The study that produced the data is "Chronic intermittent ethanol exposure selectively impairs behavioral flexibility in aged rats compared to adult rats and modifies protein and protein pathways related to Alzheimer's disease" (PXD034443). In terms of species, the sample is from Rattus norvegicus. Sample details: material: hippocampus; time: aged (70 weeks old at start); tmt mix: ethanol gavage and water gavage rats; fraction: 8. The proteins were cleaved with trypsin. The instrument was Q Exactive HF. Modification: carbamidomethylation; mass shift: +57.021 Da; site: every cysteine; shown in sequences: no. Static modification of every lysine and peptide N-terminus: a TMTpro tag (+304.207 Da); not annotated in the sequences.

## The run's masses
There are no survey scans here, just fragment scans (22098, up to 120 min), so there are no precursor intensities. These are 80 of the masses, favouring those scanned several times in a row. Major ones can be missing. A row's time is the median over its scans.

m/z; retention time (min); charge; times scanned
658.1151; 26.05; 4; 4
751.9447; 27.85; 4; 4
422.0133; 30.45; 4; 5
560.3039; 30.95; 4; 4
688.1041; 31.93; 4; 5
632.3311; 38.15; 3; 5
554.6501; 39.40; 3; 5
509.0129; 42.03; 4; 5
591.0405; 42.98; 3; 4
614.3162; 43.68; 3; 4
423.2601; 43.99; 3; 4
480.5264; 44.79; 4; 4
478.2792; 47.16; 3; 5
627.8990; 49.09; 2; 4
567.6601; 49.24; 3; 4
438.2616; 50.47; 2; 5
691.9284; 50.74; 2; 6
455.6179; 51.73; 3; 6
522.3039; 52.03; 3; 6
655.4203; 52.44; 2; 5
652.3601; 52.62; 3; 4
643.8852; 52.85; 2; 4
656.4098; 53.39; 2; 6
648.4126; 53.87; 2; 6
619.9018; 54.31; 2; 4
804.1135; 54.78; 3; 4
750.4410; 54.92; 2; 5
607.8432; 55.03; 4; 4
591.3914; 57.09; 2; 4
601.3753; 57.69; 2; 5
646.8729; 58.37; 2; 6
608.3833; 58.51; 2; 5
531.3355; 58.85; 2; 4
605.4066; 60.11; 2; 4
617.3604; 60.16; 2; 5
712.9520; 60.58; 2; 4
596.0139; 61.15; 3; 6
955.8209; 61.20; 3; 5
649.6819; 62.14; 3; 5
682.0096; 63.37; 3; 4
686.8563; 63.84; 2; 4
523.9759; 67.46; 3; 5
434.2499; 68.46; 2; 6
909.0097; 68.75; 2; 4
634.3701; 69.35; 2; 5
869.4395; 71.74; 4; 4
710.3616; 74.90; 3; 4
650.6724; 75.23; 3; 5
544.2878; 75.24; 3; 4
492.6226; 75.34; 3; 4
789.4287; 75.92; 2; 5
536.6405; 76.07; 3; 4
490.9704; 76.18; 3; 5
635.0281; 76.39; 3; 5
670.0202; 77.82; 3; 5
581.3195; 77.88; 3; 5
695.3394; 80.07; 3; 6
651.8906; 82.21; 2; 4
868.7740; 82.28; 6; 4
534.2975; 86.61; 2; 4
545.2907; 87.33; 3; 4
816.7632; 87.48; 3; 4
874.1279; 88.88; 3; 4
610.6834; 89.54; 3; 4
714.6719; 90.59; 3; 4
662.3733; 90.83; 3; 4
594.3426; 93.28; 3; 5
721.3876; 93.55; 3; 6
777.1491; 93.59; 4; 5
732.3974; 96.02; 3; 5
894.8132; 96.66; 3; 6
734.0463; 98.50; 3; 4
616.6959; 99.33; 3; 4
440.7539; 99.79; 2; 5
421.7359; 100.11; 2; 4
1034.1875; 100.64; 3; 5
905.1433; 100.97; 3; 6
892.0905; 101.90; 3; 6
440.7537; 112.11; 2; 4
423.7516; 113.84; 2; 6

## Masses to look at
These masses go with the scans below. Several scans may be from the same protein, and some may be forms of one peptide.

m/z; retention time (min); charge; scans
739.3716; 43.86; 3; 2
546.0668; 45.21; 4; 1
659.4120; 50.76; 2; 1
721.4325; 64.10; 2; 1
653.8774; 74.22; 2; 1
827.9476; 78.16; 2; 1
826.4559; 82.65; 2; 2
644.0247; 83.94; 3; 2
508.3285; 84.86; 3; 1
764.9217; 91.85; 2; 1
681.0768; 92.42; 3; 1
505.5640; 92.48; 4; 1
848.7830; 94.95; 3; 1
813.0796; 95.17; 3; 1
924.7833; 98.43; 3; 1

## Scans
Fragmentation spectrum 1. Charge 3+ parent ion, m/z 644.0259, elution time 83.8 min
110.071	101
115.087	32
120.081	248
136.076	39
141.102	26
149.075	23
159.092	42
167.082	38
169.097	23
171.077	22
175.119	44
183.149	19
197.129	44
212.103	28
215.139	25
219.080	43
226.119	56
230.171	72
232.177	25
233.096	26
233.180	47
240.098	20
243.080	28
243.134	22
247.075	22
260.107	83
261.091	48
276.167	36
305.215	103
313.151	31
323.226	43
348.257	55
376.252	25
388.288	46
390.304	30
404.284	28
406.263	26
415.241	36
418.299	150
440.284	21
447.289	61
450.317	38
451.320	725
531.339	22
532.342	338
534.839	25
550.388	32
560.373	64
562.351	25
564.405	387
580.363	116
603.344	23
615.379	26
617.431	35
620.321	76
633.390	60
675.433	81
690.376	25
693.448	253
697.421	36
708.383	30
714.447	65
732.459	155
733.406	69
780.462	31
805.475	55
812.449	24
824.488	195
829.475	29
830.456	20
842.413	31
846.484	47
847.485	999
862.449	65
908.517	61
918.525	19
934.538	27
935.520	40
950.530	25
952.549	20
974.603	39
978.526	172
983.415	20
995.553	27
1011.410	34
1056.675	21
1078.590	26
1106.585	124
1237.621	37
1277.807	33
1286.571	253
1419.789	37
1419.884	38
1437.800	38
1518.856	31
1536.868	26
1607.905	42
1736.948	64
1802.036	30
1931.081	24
Peak assignments: b(5) at 847.485; y(1) at 451.320; y(2) at 564.405; b(2) at 532.342; y(3) at 693.448; y(4) at 824.488; b(6) at 978.526; b(4) at 732.459; b(1) at 418.299; b(7) at 1106.585; intact tag at 305.215; int MQ at 260.107; y(3)-18 at 675.433; b(4)-18 at 714.447; int ME at 261.091; int DM-28 at 219.080; y(5)-17 at 935.520; b(8) at 1237.621; a(3) at 617.431; a(1) at 390.304; b(5)-18 at 829.475; int ME-18 at 243.080; y(5)-18 at 934.538; a(7) at 1078.590; int ME-28 at 233.096; int EI-28 at 215.139; a(6) at 950.530; int EI at 243.134; int DM at 247.075; b(5)-17 at 830.456; y(5) at 952.549
Putative peptide: INLSDMQMEIK [99%]
Protein: Vesicle-trafficking protein SEC22a (Sec22a, Q642F4)

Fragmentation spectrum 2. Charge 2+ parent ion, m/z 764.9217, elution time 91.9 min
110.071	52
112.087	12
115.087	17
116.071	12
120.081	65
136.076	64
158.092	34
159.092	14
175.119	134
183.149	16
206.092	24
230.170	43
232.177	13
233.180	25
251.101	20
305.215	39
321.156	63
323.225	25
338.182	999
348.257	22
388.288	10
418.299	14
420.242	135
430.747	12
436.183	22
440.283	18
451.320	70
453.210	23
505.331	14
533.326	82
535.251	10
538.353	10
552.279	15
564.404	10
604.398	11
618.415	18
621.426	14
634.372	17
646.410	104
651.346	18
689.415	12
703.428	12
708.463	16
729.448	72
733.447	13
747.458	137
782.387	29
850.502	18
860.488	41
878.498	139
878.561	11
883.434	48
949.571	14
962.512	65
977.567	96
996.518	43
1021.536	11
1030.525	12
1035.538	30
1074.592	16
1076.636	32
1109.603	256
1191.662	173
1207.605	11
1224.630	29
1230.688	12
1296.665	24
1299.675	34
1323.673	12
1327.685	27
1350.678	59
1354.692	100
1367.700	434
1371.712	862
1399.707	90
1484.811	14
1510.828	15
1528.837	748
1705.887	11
Peak assignments: y(2) at 338.182; precursor at 1528.837; y(9) at 1109.603; b(8) at 1191.662; b(5) at 878.498; b(4) at 747.458; b(1) at 420.242; y(1) at 175.119; b(3) at 646.410; b(6) at 977.567; b(2) at 533.326; b(4)-18 at 729.448; imm. Y at 136.076; y(2)-17 at 321.156; y(7) at 883.434; y(8) at 996.518; b(5)-18 at 860.488; intact tag at 305.215; y(1)-17 at 158.092; b(7) at 1076.636; y(6) at 782.387; y(3) at 453.210; y(3)-17 at 436.183; a(5) at 850.502; y(5) at 651.346; a(3) at 618.415; y(4) at 552.279; a(2) at 505.331; a(6) at 949.571; imm. R-17 at 112.087; y(4)-17 at 535.251
Putative peptide: DLLTMVVDYR [99%]
Protein: Astrocytic phosphoprotein PEA-15 (Pea15, Q5U318)

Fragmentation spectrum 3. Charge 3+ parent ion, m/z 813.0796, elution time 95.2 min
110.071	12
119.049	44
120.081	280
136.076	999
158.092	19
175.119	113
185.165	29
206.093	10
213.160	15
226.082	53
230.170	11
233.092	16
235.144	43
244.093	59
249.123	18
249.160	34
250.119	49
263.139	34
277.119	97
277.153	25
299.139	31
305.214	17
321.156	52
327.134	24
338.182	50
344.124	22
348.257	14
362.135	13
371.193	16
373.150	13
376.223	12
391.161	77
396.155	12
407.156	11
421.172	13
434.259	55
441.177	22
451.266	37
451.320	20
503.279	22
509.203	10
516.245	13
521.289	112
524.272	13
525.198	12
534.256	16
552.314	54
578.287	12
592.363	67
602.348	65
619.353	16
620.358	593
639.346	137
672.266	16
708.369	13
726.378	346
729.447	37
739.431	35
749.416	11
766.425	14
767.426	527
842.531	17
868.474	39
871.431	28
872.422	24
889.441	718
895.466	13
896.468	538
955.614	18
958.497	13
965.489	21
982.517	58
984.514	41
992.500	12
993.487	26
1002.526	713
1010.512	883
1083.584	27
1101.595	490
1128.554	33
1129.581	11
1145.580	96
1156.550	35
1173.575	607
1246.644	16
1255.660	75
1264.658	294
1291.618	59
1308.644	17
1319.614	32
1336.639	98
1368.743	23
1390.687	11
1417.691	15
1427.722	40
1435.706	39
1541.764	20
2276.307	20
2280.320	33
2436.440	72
Peak assignments: imm. Y at 136.076; b(6) at 1010.512; y(7) at 889.441; y(8) at 1002.526; b(7) at 1173.575; b(3) at 620.358; b(5) at 896.468; b(4) at 767.426; y(9) at 1101.595; y(6) at 726.378; y(10) at 1264.658; imm. F at 120.081; y(5) at 639.346; y(1) at 175.119; b(2) at 521.289; b(8) at 1336.639; int FE at 277.119; a(7) at 1145.580; int FEN at 391.161; a(3) at 592.363; b(3)-18 at 602.348; int EN at 244.093; a(6) at 982.517; b(1) at 434.259; y(4) at 552.314; int EN-18 at 226.082; y(2)-17 at 321.156; y(2) at 338.182; int YV-28 at 235.144; y(8)-18 at 984.514; y(11) at 1427.722; b(9) at 1435.706; a(5) at 868.474; y(3) at 451.266; b(7)-17 at 1156.550; a(4) at 739.431; int YV at 263.139; int IY-28 at 249.160; b(8)-17 at 1319.614; int YY-28 at 299.139; int VI-28 at 185.165; y(7)-18 at 871.431; y(9)-18 at 1083.584; b(6)-17 at 993.487; int IY at 277.153; int YY at 327.134; y(7)-17 at 872.422; int NYY at 441.177; b(2)-18 at 503.279; y(12) at 1541.764; y(1)-17 at 158.092; int FE-28 at 249.123; intact tag at 305.214; a(8) at 1308.644; y(10)-18 at 1246.644; b(9)-18 at 1417.691; int VI at 213.160; int FEN-18 at 373.150; y(6)-18 at 708.369; int YVI at 376.223; b(6)-18 at 992.500; int ENY at 407.156; b(4)-18 at 749.416
Putative peptide: ESVFENYYVIYSSTLYR [99%]
Protein: Fibroblast growth factor 12 (Fgf12, P61150)

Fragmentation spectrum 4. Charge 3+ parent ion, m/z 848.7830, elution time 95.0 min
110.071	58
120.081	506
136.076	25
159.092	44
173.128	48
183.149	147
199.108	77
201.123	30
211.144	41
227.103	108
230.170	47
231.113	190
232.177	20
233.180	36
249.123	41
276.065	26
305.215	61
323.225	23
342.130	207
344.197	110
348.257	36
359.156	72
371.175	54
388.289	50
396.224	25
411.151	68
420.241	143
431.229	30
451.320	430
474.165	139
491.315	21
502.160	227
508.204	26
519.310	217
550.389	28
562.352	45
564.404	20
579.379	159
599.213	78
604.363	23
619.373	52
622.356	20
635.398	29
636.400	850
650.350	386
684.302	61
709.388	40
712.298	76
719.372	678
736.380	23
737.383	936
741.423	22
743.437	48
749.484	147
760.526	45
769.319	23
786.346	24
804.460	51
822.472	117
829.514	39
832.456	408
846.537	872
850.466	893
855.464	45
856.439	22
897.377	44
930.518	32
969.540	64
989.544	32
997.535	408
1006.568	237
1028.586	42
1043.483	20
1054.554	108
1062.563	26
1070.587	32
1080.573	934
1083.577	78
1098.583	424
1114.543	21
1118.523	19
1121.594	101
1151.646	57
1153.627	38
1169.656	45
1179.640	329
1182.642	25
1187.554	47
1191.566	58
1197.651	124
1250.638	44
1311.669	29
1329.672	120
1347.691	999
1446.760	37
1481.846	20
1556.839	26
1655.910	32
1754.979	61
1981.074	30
Peak assignments: y(9) at 1347.691; b(4) at 737.383; b(7)-18 at 1080.573; b(5) at 850.466; y(5) at 846.537; y(3) at 636.400; b(4)-18 at 719.372; imm. F at 120.081; y(1) at 451.320; b(7) at 1098.583; b(6) at 997.535; b(5)-18 at 832.456; b(3) at 650.350; b(8)-18 at 1179.640; y(6) at 1006.568; int PEDC at 502.160; b(2) at 519.310; int PED at 342.130; int FT-18 at 231.113; y(2) at 579.379; int PI-28 at 183.149; y(4) at 749.484; b(1) at 420.241; b(8) at 1197.651; y(9)-18 at 1329.672; a(5) at 822.472; int PE at 227.103; y(7) at 1121.594; int PEDCP at 599.213; int PE-28 at 199.108; int PEDCPI at 712.298; a(6) at 969.540; intact tag at 305.215; int CPI at 371.175; y(3)-17 at 619.373; int SL-28 at 173.128; a(8) at 1169.656; y(2)-17 at 562.352; y(8) at 1250.638; int PI at 211.144; int FT at 249.123; a(4) at 709.388; y(5)-17 at 829.514; y(10) at 1446.760; a(7) at 1070.587; y(6)-17 at 989.544; int VMSL at 431.229; int SL at 201.123; int DC at 276.065; int PIGQ at 396.224; a(2) at 491.315; a(3) at 622.356
Putative peptide: DVMSLFTVPEDCPIGQK [99%]
Protein: AMP deaminase (Ampd3, A6I819)

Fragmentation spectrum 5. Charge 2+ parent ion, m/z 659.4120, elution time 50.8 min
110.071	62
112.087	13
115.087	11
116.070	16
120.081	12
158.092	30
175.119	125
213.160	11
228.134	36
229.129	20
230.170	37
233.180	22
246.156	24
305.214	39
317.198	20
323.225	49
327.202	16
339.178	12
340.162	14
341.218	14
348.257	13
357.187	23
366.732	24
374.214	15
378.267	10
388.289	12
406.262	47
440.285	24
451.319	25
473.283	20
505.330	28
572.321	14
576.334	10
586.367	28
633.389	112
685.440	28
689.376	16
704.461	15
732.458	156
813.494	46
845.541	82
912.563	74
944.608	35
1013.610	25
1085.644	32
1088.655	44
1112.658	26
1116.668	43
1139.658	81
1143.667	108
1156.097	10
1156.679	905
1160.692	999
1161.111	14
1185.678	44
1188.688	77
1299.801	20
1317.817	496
Peak assignments: precursor at 1317.817; b(4) at 732.458; y(1) at 175.119; b(3) at 633.389; b(5) at 845.541; y(8) at 912.563; b(1) at 406.262; y(7) at 813.494; intact tag at 305.214; b(6) at 944.608; y(1)-17 at 158.092; b(2) at 505.330; y(6) at 685.440; y(5) at 586.367; y(2) at 246.156; int VQVI at 440.285; y(3)-17 at 357.187; y(4) at 473.283; y(2)-17 at 229.129; int VQV at 327.202; a(4) at 704.461; y(3) at 374.214; int QVI at 341.218; imm. R-17 at 112.087; a(1) at 378.267
Putative peptide: TVQVIVQAR [99%]
Protein: Autophagy-related protein 13 (Atg13, A0A8I5Y5V4)

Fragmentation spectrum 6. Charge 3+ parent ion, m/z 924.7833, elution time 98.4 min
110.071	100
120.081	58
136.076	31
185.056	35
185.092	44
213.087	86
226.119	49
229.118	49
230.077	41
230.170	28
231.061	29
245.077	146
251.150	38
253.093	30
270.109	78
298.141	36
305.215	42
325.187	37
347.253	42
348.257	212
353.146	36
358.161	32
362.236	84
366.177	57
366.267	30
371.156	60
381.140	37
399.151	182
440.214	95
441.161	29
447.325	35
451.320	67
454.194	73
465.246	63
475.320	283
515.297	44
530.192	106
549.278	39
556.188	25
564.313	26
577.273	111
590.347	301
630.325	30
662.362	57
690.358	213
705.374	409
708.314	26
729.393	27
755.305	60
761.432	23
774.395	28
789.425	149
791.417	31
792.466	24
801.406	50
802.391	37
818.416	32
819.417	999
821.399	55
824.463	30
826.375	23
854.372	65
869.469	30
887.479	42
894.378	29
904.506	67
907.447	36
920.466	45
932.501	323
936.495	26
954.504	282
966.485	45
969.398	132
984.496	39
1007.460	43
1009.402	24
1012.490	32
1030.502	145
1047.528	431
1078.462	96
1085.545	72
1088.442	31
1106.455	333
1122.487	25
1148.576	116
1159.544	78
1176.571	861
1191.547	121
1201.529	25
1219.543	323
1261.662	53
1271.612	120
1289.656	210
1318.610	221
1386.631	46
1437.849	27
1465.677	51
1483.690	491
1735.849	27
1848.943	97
Peak assignments: b(5) at 819.417; b(8) at 1176.571; y(13) at 1483.690; b(7) at 1047.528; b(4) at 705.374; b(6) at 932.501; b(3) at 590.347; b(2) at 475.320; y(8) at 954.504; int PQVDHL at 690.358; b(9) at 1289.656; int PDGE at 399.151; int DE at 245.077; b(7)-17 at 1030.502; y(11) at 1271.612; a(8) at 1148.576; int PQVDH at 577.273; int PDGEM at 530.192; imm. H at 110.071; int PQVD at 440.214; int PD at 213.087; b(1) at 362.236; b(8)-17 at 1159.544; int PDG at 270.109; y(9) at 1085.545; a(6) at 904.506; int VDHL at 465.246; imm. F at 120.081; int DHL at 366.177; a(9) at 1261.662; y(13)-18 at 1465.677; b(5)-18 at 801.406; int ID at 229.118; int PQ at 226.119; y(12) at 1386.631; y(4) at 515.297; int PD-28 at 185.092; intact tag at 305.215; int DN at 230.077; int HL at 251.150; int PQV at 325.187; b(5)-17 at 802.391; a(2) at 447.325; int LDE at 358.161; a(5) at 791.417; int DH at 253.093; y(5) at 630.325; int DD at 231.061; y(6) at 729.393; y(8)-18 at 936.495
Putative peptide: GIDDNLDEIPDGEMPQVDHLVF [99%]
Protein: SEC23-interacting protein (Sec23ip, A6IA18)

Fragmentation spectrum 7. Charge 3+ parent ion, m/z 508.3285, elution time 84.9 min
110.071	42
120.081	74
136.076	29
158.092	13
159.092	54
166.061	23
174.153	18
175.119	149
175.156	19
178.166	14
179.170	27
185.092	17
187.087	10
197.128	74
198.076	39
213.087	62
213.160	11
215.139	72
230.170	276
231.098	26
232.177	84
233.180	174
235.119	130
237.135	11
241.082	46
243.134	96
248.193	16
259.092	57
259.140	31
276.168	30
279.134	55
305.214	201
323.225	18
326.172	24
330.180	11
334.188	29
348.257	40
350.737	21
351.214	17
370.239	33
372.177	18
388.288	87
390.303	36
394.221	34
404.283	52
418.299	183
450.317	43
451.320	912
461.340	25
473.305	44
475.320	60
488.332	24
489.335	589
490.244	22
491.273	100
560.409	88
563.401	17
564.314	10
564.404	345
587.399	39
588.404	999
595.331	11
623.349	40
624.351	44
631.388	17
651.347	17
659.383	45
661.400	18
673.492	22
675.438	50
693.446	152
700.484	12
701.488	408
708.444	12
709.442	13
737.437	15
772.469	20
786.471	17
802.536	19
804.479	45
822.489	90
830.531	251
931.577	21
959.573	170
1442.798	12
Peak assignments: b(3) at 588.404; y(1) at 451.320; b(2) at 489.335; b(4) at 701.488; y(2) at 564.404; b(5) at 830.531; intact tag at 305.214; b(1) at 418.299; b(6) at 959.573; y(3) at 693.446; int LE at 243.134; y(4) at 822.489; a(3) at 560.409; int LE-28 at 215.139; int EE at 259.092; y(3)-18 at 675.438; int EE-18 at 241.082; y(4)-18 at 804.479; a(1) at 390.303; int EE-28 at 231.098; a(2) at 461.340; a(4) at 673.492; a(6) at 931.577; a(5) at 802.536; int LEE at 372.177; int VL at 213.160
Putative peptide: LAVLEEIK [99%]
Protein: POP1 homolog, ribonuclease P/MRP subunit (Pop1, D4AE75)

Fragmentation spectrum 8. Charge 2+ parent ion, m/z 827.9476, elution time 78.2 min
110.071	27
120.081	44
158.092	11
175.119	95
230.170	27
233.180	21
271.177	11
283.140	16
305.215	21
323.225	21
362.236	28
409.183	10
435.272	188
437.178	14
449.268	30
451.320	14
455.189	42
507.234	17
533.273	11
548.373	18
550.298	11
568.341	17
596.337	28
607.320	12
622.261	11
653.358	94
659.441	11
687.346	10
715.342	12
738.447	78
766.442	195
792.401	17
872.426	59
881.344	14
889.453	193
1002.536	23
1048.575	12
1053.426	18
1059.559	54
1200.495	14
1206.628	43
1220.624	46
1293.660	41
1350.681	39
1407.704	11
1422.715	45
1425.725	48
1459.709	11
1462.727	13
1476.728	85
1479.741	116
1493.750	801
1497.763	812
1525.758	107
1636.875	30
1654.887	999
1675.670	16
Peak assignments: precursor at 1654.887; b(5) at 766.442; y(8) at 889.453; y(3) at 435.272; y(1) at 175.119; b(4) at 653.358; a(5) at 738.447; y(8)-17 at 872.426; y(10) at 1059.559; b(10) at 1220.624; imm. F at 120.081; y(11) at 1206.628; int PGQGD at 455.189; y(12) at 1293.660; b(2) at 449.268; b(3) at 596.337; b(1) at 362.236; y(9) at 1002.536; intact tag at 305.215; a(3) at 568.341; y(7) at 792.401; int PGQ at 283.140; b(8) at 1048.575; y(5) at 607.320; y(1)-17 at 158.092; y(4) at 550.298; y(4)-17 at 533.273; y(2)-17 at 271.177
Putative peptide: GSFGLPGQGDFLR [99%]
Protein: Phosphatidylinositol transfer protein, membrane-associated 2 (Pitpnm2, F1LXD6)

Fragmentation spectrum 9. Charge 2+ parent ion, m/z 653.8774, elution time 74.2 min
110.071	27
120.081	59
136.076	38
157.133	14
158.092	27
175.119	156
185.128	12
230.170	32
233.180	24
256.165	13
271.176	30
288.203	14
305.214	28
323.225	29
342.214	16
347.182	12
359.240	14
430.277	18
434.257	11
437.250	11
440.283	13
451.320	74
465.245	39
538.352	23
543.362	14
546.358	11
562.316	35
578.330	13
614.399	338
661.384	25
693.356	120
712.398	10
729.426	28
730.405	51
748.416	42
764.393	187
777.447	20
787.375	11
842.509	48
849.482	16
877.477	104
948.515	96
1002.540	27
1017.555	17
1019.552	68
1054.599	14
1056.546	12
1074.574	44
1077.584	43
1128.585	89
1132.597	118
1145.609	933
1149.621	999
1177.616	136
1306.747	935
Peak assignments: precursor at 1306.747; y(6) at 614.399; b(4) at 764.393; y(1) at 175.119; b(3) at 693.356; b(5) at 877.477; b(6) at 948.515; b(7) at 1019.552; y(8) at 842.509; b(1) at 465.245; y(2)-17 at 271.176; y(7) at 729.426; intact tag at 305.214; y(1)-17 at 158.092; y(4) at 430.277; y(3)-17 at 342.214; a(5) at 849.482; y(5) at 543.362; y(3) at 359.240; y(2) at 288.203; b(2) at 578.330; int ALA at 256.165; a(1) at 437.250; y(7)-17 at 712.398
Putative peptide: CLDALAALR [99%]
Protein: Zinc finger RNA-binding protein (Zfr, Q562A2)

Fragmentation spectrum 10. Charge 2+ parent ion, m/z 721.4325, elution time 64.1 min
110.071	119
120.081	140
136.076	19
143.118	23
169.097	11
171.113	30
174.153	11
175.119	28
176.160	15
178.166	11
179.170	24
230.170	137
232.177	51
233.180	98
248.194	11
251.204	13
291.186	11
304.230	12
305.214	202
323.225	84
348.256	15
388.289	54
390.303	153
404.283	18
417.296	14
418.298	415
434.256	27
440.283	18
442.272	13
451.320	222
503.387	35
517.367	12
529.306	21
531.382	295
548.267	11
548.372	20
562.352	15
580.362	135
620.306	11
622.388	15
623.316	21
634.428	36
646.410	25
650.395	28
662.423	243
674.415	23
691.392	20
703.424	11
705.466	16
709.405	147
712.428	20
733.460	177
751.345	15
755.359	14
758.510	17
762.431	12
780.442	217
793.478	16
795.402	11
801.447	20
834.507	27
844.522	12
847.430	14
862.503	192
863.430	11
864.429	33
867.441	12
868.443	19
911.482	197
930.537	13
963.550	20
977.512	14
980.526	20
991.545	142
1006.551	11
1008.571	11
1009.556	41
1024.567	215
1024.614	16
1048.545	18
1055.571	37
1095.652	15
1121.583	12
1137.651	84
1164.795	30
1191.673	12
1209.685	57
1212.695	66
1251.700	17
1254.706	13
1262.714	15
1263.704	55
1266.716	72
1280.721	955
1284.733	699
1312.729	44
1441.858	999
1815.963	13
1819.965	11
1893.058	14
Peak assignments: precursor at 1441.858; b(1) at 418.298; b(2) at 531.382; b(3) at 662.423; y(1) at 451.320; y(4) at 780.442; y(6) at 1024.567; intact tag at 305.214; y(5) at 911.482; b(5) at 862.503; b(4) at 733.460; a(1) at 390.303; y(3) at 709.405; b(6) at 991.545; y(2) at 580.362; a(3) at 634.428; a(2) at 503.387; a(5) at 834.507; a(6) at 963.550; y(3)-18 at 691.392; precursor-18^2+ at 712.428; a(4) at 705.466; y(2)-18 at 562.352; y(4)-18 at 762.431; y(6)-18 at 1006.551
Putative peptide: LLMAEEK [50%]; LIMAEEK [50%]
These differ only by I and L, which have the same mass.
Protein: Coiled-coil domain-containing protein 50 (Ccdc50, Q810U0)

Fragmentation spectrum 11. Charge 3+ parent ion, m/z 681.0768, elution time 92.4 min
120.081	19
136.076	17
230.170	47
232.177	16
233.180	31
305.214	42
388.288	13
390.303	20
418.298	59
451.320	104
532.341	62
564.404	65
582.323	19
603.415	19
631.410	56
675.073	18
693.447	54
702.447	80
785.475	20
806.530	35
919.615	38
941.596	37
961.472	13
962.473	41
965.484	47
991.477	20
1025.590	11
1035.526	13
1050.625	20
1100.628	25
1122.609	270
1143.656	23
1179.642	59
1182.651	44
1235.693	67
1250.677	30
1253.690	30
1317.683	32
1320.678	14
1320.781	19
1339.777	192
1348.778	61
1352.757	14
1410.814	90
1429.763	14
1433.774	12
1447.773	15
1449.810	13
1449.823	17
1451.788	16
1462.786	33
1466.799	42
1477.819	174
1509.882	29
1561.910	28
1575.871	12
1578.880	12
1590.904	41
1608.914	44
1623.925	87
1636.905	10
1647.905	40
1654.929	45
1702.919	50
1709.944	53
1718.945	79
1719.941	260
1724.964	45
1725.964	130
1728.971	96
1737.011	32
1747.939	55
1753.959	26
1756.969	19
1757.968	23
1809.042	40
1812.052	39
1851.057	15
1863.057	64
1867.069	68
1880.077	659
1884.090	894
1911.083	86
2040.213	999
Peak assignments: b(8) at 1122.609; y(9) at 1339.777; b(11) at 1477.819; y(1) at 451.320; y(10) at 1410.814; y(12) at 1623.925; b(4) at 702.447; b(9) at 1235.693; y(2) at 564.404; b(2) at 532.341; b(10) at 1348.778; b(1) at 418.298; b(3) at 631.410; y(3) at 693.447; intact tag at 305.214; b(12) at 1590.904; y(5) at 919.615; y(4) at 806.530; y(11) at 1509.882; y(7) at 1143.656; a(1) at 390.303; a(3) at 603.415; a(10) at 1320.781; precursor-18^3+ at 675.073; a(11) at 1449.823
Putative peptide: LNVAPVSDIIEIK + a sodium ion in place of a proton (+21.982 Da) (site open) [90%]
Protein: Electron transfer flavoprotein subunit alpha, mitochondrial (Etfa, P13803)

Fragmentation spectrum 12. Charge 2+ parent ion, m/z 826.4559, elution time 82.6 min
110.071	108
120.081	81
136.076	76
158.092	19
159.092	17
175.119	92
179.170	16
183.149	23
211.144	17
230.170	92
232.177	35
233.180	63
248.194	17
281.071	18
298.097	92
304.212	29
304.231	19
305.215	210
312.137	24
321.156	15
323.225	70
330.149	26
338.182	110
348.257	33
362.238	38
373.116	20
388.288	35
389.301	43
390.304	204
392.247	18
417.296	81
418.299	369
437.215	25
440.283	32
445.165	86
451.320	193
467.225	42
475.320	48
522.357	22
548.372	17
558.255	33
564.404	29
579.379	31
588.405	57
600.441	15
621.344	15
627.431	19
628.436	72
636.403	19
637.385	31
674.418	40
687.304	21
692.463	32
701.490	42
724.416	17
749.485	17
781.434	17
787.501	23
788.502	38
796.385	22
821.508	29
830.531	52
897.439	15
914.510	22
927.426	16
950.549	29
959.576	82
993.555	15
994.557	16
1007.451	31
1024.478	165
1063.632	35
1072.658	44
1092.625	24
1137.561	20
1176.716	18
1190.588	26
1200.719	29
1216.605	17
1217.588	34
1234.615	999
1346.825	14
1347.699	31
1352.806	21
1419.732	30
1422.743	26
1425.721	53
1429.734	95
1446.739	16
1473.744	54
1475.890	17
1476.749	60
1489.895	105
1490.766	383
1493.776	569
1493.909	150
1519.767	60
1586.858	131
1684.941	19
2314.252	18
Peak assignments: y(10) at 1234.615; b(1) at 418.299; intact tag at 305.215; a(1) at 390.304; y(8) at 1024.478; y(2) at 338.182; y(1) at 175.119; imm. Y at 136.076; b(3) at 628.436; y(3) at 467.225; y(10)-17 at 1217.588; y(8)-17 at 1007.451; int PMT at 330.149; int PMT-18 at 312.137; y(6) at 796.385; int PMTVEE at 687.304; y(9) at 1137.561; y(1)-17 at 158.092; y(10)-18 at 1216.605; y(7) at 927.426; a(3) at 600.441; y(2)-17 at 321.156
Putative peptide: IPLPMTVEEYR [99%]
Protein: Phosphatidylinositol transfer protein, membrane-associated 2 (Pitpnm2, F1LXD6)

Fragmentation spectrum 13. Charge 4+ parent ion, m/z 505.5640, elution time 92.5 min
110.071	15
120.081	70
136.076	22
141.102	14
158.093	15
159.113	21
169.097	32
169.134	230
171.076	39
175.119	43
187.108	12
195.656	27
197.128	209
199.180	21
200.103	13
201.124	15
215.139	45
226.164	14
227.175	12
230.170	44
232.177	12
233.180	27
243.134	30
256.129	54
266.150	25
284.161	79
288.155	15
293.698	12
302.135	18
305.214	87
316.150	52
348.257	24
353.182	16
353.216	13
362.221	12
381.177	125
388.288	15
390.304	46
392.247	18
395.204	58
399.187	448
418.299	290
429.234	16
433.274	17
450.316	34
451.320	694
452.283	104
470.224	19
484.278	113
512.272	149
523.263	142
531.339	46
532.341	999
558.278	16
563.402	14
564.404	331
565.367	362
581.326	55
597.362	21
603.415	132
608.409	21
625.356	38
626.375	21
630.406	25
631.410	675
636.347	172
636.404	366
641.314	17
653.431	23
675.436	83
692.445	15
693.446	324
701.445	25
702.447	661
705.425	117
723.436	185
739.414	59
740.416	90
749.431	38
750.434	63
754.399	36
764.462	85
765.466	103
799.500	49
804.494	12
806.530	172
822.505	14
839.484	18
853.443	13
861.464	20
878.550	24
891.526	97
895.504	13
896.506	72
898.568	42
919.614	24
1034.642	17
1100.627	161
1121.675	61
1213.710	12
Against scan 11, this peptide measures about 21.98 Da lighter. The peaks in common include that scan's b(2), b(3), b(4), y(1), y(2), y(3), y(4) and y(5). Shifted by that mass: scan 11's b(8) to 1100.627, b(9) to 1213.710, y(7) to 1121.675.
Peak assignments: b(2) at 532.341; y(1) at 451.320; b(3) at 631.410; b(4) at 702.447; int PVSD at 399.187; y(2) at 564.404; y(3) at 693.446; b(1) at 418.299; int PV-28 at 169.134; int PV at 197.128; y(4) at 806.530; b(8) at 1100.627; int PVSDI at 512.272; a(3) at 603.415; intact tag at 305.214; y(3)-18 at 675.436; int PVS at 284.161; y(7) at 1121.675; int SDI at 316.150; b(5) at 799.500; a(1) at 390.304; int IE-28 at 215.139; b(6) at 898.568; int PVSDII at 625.356; int AP at 169.097; int IE at 243.134; int PVS-18 at 266.150; y(5) at 919.614; int VS-28 at 159.113; int II-28 at 199.180; int VSD at 302.135; y(6) at 1034.642; int SDII at 429.234; y(1)^2+ at 226.164; int AP-28 at 141.102; int VS at 187.108; int II at 227.175; b(9) at 1213.710
Putative peptide: LNVAPVSDIIEIK [99%]
Protein: Electron transfer flavoprotein subunit alpha, mitochondrial (Etfa, P13803)

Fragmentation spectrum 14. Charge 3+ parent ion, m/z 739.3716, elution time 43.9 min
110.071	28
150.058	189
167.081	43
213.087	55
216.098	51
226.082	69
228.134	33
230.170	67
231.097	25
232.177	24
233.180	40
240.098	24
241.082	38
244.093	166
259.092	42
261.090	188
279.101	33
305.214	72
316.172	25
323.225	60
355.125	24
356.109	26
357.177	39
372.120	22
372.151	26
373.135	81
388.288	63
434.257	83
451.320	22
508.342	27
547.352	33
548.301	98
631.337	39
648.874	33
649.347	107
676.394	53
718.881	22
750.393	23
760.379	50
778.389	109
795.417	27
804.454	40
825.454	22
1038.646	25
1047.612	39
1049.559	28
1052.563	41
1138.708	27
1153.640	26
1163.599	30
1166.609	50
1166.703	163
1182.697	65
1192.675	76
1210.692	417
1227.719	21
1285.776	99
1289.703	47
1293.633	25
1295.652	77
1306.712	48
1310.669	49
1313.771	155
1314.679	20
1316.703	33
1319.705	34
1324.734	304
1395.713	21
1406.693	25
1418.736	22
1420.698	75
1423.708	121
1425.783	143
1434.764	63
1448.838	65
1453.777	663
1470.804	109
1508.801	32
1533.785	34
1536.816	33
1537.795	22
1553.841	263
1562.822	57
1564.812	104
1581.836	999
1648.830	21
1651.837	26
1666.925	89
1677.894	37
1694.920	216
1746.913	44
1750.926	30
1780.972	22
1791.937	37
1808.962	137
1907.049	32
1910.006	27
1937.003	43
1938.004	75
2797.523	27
Peak assignments: b(8) at 1581.836; b(7) at 1453.777; b(5) at 1210.692; b(6) at 1324.734; a(8) at 1553.841; b(9) at 1694.920; y(1) at 150.058; y(2)-18 at 261.090; int NE at 244.093; a(7) at 1425.783; b(10) at 1808.962; b(4) at 778.389; b(3) at 649.347; b(8)-17 at 1564.812; b(2) at 548.301; a(9) at 1666.925; b(1) at 434.257; int NEE at 373.135; b(5)-18 at 1192.675; y(9)-18 at 1420.698; b(11) at 1938.004; intact tag at 305.214; int NE-18 at 226.082; a(5) at 1182.697; int TE-18 at 213.087; int EKN at 676.394; int NT at 216.098; b(4)-18 at 760.379; int EE at 259.092; int KNEQ at 804.454; int INE at 357.177; b(3)-18 at 631.337; int EE-18 at 241.082; b(10)-17 at 1791.937; b(9)-17 at 1677.894; y(2) at 279.101; int IN at 228.134; int KN at 547.352; a(11) at 1910.006; int NEQ at 372.151; int TE at 231.097; int NEE-18 at 355.125; a(4) at 750.393; b(7)-17^2+ at 718.881; a(10) at 1780.972
Putative peptide: ENTEKNEQINEEM [99%]
Protein: Secretogranin-2 (Scg2, P10362)

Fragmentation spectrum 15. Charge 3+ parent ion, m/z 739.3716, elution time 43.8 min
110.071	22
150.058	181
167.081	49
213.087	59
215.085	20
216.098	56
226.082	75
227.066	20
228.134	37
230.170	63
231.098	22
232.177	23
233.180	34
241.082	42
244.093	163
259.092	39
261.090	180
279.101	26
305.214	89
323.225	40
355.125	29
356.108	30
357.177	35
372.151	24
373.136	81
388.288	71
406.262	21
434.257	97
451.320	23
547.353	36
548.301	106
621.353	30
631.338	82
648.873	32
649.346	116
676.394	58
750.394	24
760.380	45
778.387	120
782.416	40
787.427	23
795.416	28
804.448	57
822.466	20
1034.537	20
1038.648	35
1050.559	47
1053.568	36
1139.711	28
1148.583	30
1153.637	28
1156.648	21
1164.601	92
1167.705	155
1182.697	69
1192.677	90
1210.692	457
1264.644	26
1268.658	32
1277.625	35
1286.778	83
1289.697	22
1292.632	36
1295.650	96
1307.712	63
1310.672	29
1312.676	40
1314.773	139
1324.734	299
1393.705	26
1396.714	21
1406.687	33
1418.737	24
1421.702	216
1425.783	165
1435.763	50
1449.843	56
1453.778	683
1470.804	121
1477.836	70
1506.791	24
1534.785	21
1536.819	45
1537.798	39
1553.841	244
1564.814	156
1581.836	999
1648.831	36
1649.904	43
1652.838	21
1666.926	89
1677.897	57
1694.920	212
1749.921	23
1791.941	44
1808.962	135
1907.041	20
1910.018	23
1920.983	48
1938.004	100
Same precursor as scan 14 and at about the same time. Shared peaks include that scan's b(6), b(7), b(8), b(9), b(10), b(11), y(1) and y(2).
Peak assignments: b(8) at 1581.836; b(7) at 1453.778; b(5) at 1210.692; b(6) at 1324.734; a(8) at 1553.841; y(9)-17 at 1421.702; b(9) at 1694.920; y(1) at 150.058; y(2)-18 at 261.090; a(7) at 1425.783; int NE at 244.093; b(8)-17 at 1564.814; b(10) at 1808.962; b(4) at 778.387; b(3) at 649.346; b(2) at 548.301; b(11) at 1938.004; b(1) at 434.257; b(5)-18 at 1192.677; intact tag at 305.214; a(9) at 1666.926; b(3)-18 at 631.338; int NEE at 373.136; int NE-18 at 226.082; a(5) at 1182.697; b(6)-17 at 1307.712; int TE-18 at 213.087; int EKN at 676.394; int KNEQ at 804.448; b(9)-17 at 1677.897; int NT at 216.098; b(7)-18 at 1435.763; b(11)-17 at 1920.983; b(4)-18 at 760.380; b(10)-17 at 1791.941; int EE-18 at 241.082; b(8)-18^2+ at 782.416; int EE at 259.092; int IN at 228.134; int KN at 547.353; int INE at 357.177; a(3) at 621.353; int NEE-18 at 355.125; y(2) at 279.101; a(4) at 750.394; int NEQ at 372.151; a(11) at 1910.018; int TE at 231.098; a(1) at 406.262
Putative peptide: ENTEKNEQINEEM [99%]
Protein: Secretogranin-2 (Scg2, P10362)

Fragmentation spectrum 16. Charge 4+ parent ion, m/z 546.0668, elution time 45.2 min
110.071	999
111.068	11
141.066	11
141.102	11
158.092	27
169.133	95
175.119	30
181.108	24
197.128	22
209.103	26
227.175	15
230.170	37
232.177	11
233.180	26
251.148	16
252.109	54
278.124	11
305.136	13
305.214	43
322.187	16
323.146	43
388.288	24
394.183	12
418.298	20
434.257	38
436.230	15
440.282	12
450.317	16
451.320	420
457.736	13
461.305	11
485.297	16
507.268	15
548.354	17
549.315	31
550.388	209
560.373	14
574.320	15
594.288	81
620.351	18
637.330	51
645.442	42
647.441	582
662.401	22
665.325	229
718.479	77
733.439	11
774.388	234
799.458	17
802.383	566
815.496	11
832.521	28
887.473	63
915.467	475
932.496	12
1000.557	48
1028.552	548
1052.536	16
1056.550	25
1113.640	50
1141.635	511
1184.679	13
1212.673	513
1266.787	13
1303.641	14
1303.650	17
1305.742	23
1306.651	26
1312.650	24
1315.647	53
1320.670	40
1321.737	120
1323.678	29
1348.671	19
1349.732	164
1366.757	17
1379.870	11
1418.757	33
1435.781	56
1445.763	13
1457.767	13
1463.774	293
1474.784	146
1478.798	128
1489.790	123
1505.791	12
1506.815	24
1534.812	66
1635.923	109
Peak assignments: imm. H at 110.071; y(3) at 647.441; b(4) at 802.383; b(6) at 1028.552; b(8) at 1212.673; b(7) at 1141.635; b(5) at 915.467; y(1) at 451.320; b(10) at 1463.774; a(4) at 774.388; b(3) at 665.325; y(2) at 550.388; b(9) at 1349.732; a(9) at 1321.737; int PV-28 at 169.133; b(2) at 594.288; y(4) at 718.479; b(11) at 1534.812; a(5) at 887.473; a(10) at 1435.781; int HN at 252.109; a(3) at 637.330; a(7) at 1113.640; a(6) at 1000.557; int AHN at 323.146; intact tag at 305.214; b(1) at 434.257; y(5) at 832.521; int AH at 209.103; int AH-28 at 181.108; a(11) at 1506.815; int PV at 197.128; int AHL at 322.187; y(6)^2+ at 485.297; int HL at 251.148; int LL at 227.175; int LAHN at 436.230; y(9) at 1266.787; b(10)-18 at 1445.763; a(8) at 1184.679; int AHNA at 394.183; y(5)-17 at 815.496; y(10) at 1379.870
Putative peptide: ECAHLLLAHNAPVK [99%]
Protein: Ankyrin repeat domain-containing protein 13C-like (Ankrd13c, A0A8I5ZQR9)

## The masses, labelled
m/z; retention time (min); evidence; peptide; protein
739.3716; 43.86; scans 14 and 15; ENTEKNEQINEEM; Scg2
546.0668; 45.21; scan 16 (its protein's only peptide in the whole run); ECAHLLLAHNAPVK; Ankrd13c (rests on one peptide)
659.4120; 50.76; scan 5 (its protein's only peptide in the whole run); TVQVIVQAR; Atg13 (rests on one peptide)
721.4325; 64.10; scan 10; LLMAEEK (I or L uncertain); Ccdc50
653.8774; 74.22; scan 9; CLDALAALR; Zfr
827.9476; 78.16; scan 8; GSFGLPGQGDFLR; Pitpnm2
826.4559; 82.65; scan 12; IPLPMTVEEYR; Pitpnm2
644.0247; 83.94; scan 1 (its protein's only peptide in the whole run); INLSDMQMEIK; Sec22a (rests on one peptide)
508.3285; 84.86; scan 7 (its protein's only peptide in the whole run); LAVLEEIK; Pop1 (rests on one peptide)
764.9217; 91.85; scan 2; DLLTMVVDYR; Pea15
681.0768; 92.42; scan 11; LNVAPVSDIIEIK, carrying a sodium ion in place of a proton (+21.982 Da) at an undetermined site; Etfa
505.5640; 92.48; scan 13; LNVAPVSDIIEIK; Etfa
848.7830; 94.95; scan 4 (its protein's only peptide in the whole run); DVMSLFTVPEDCPIGQK; Ampd3 (rests on one peptide)
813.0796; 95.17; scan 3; ESVFENYYVIYSSTLYR; Fgf12
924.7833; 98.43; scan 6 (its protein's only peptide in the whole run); GIDDNLDEIPDGEMPQVDHLVF; Sec23ip (rests on one peptide)

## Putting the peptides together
- Scans 8 and 12: 2 peptides of Phosphatidylinositol transfer protein, membrane-associated 2 (Pitpnm2, F1LXD6). These scans cover residues 8-18 and 1258-1270 of its 1331 residues.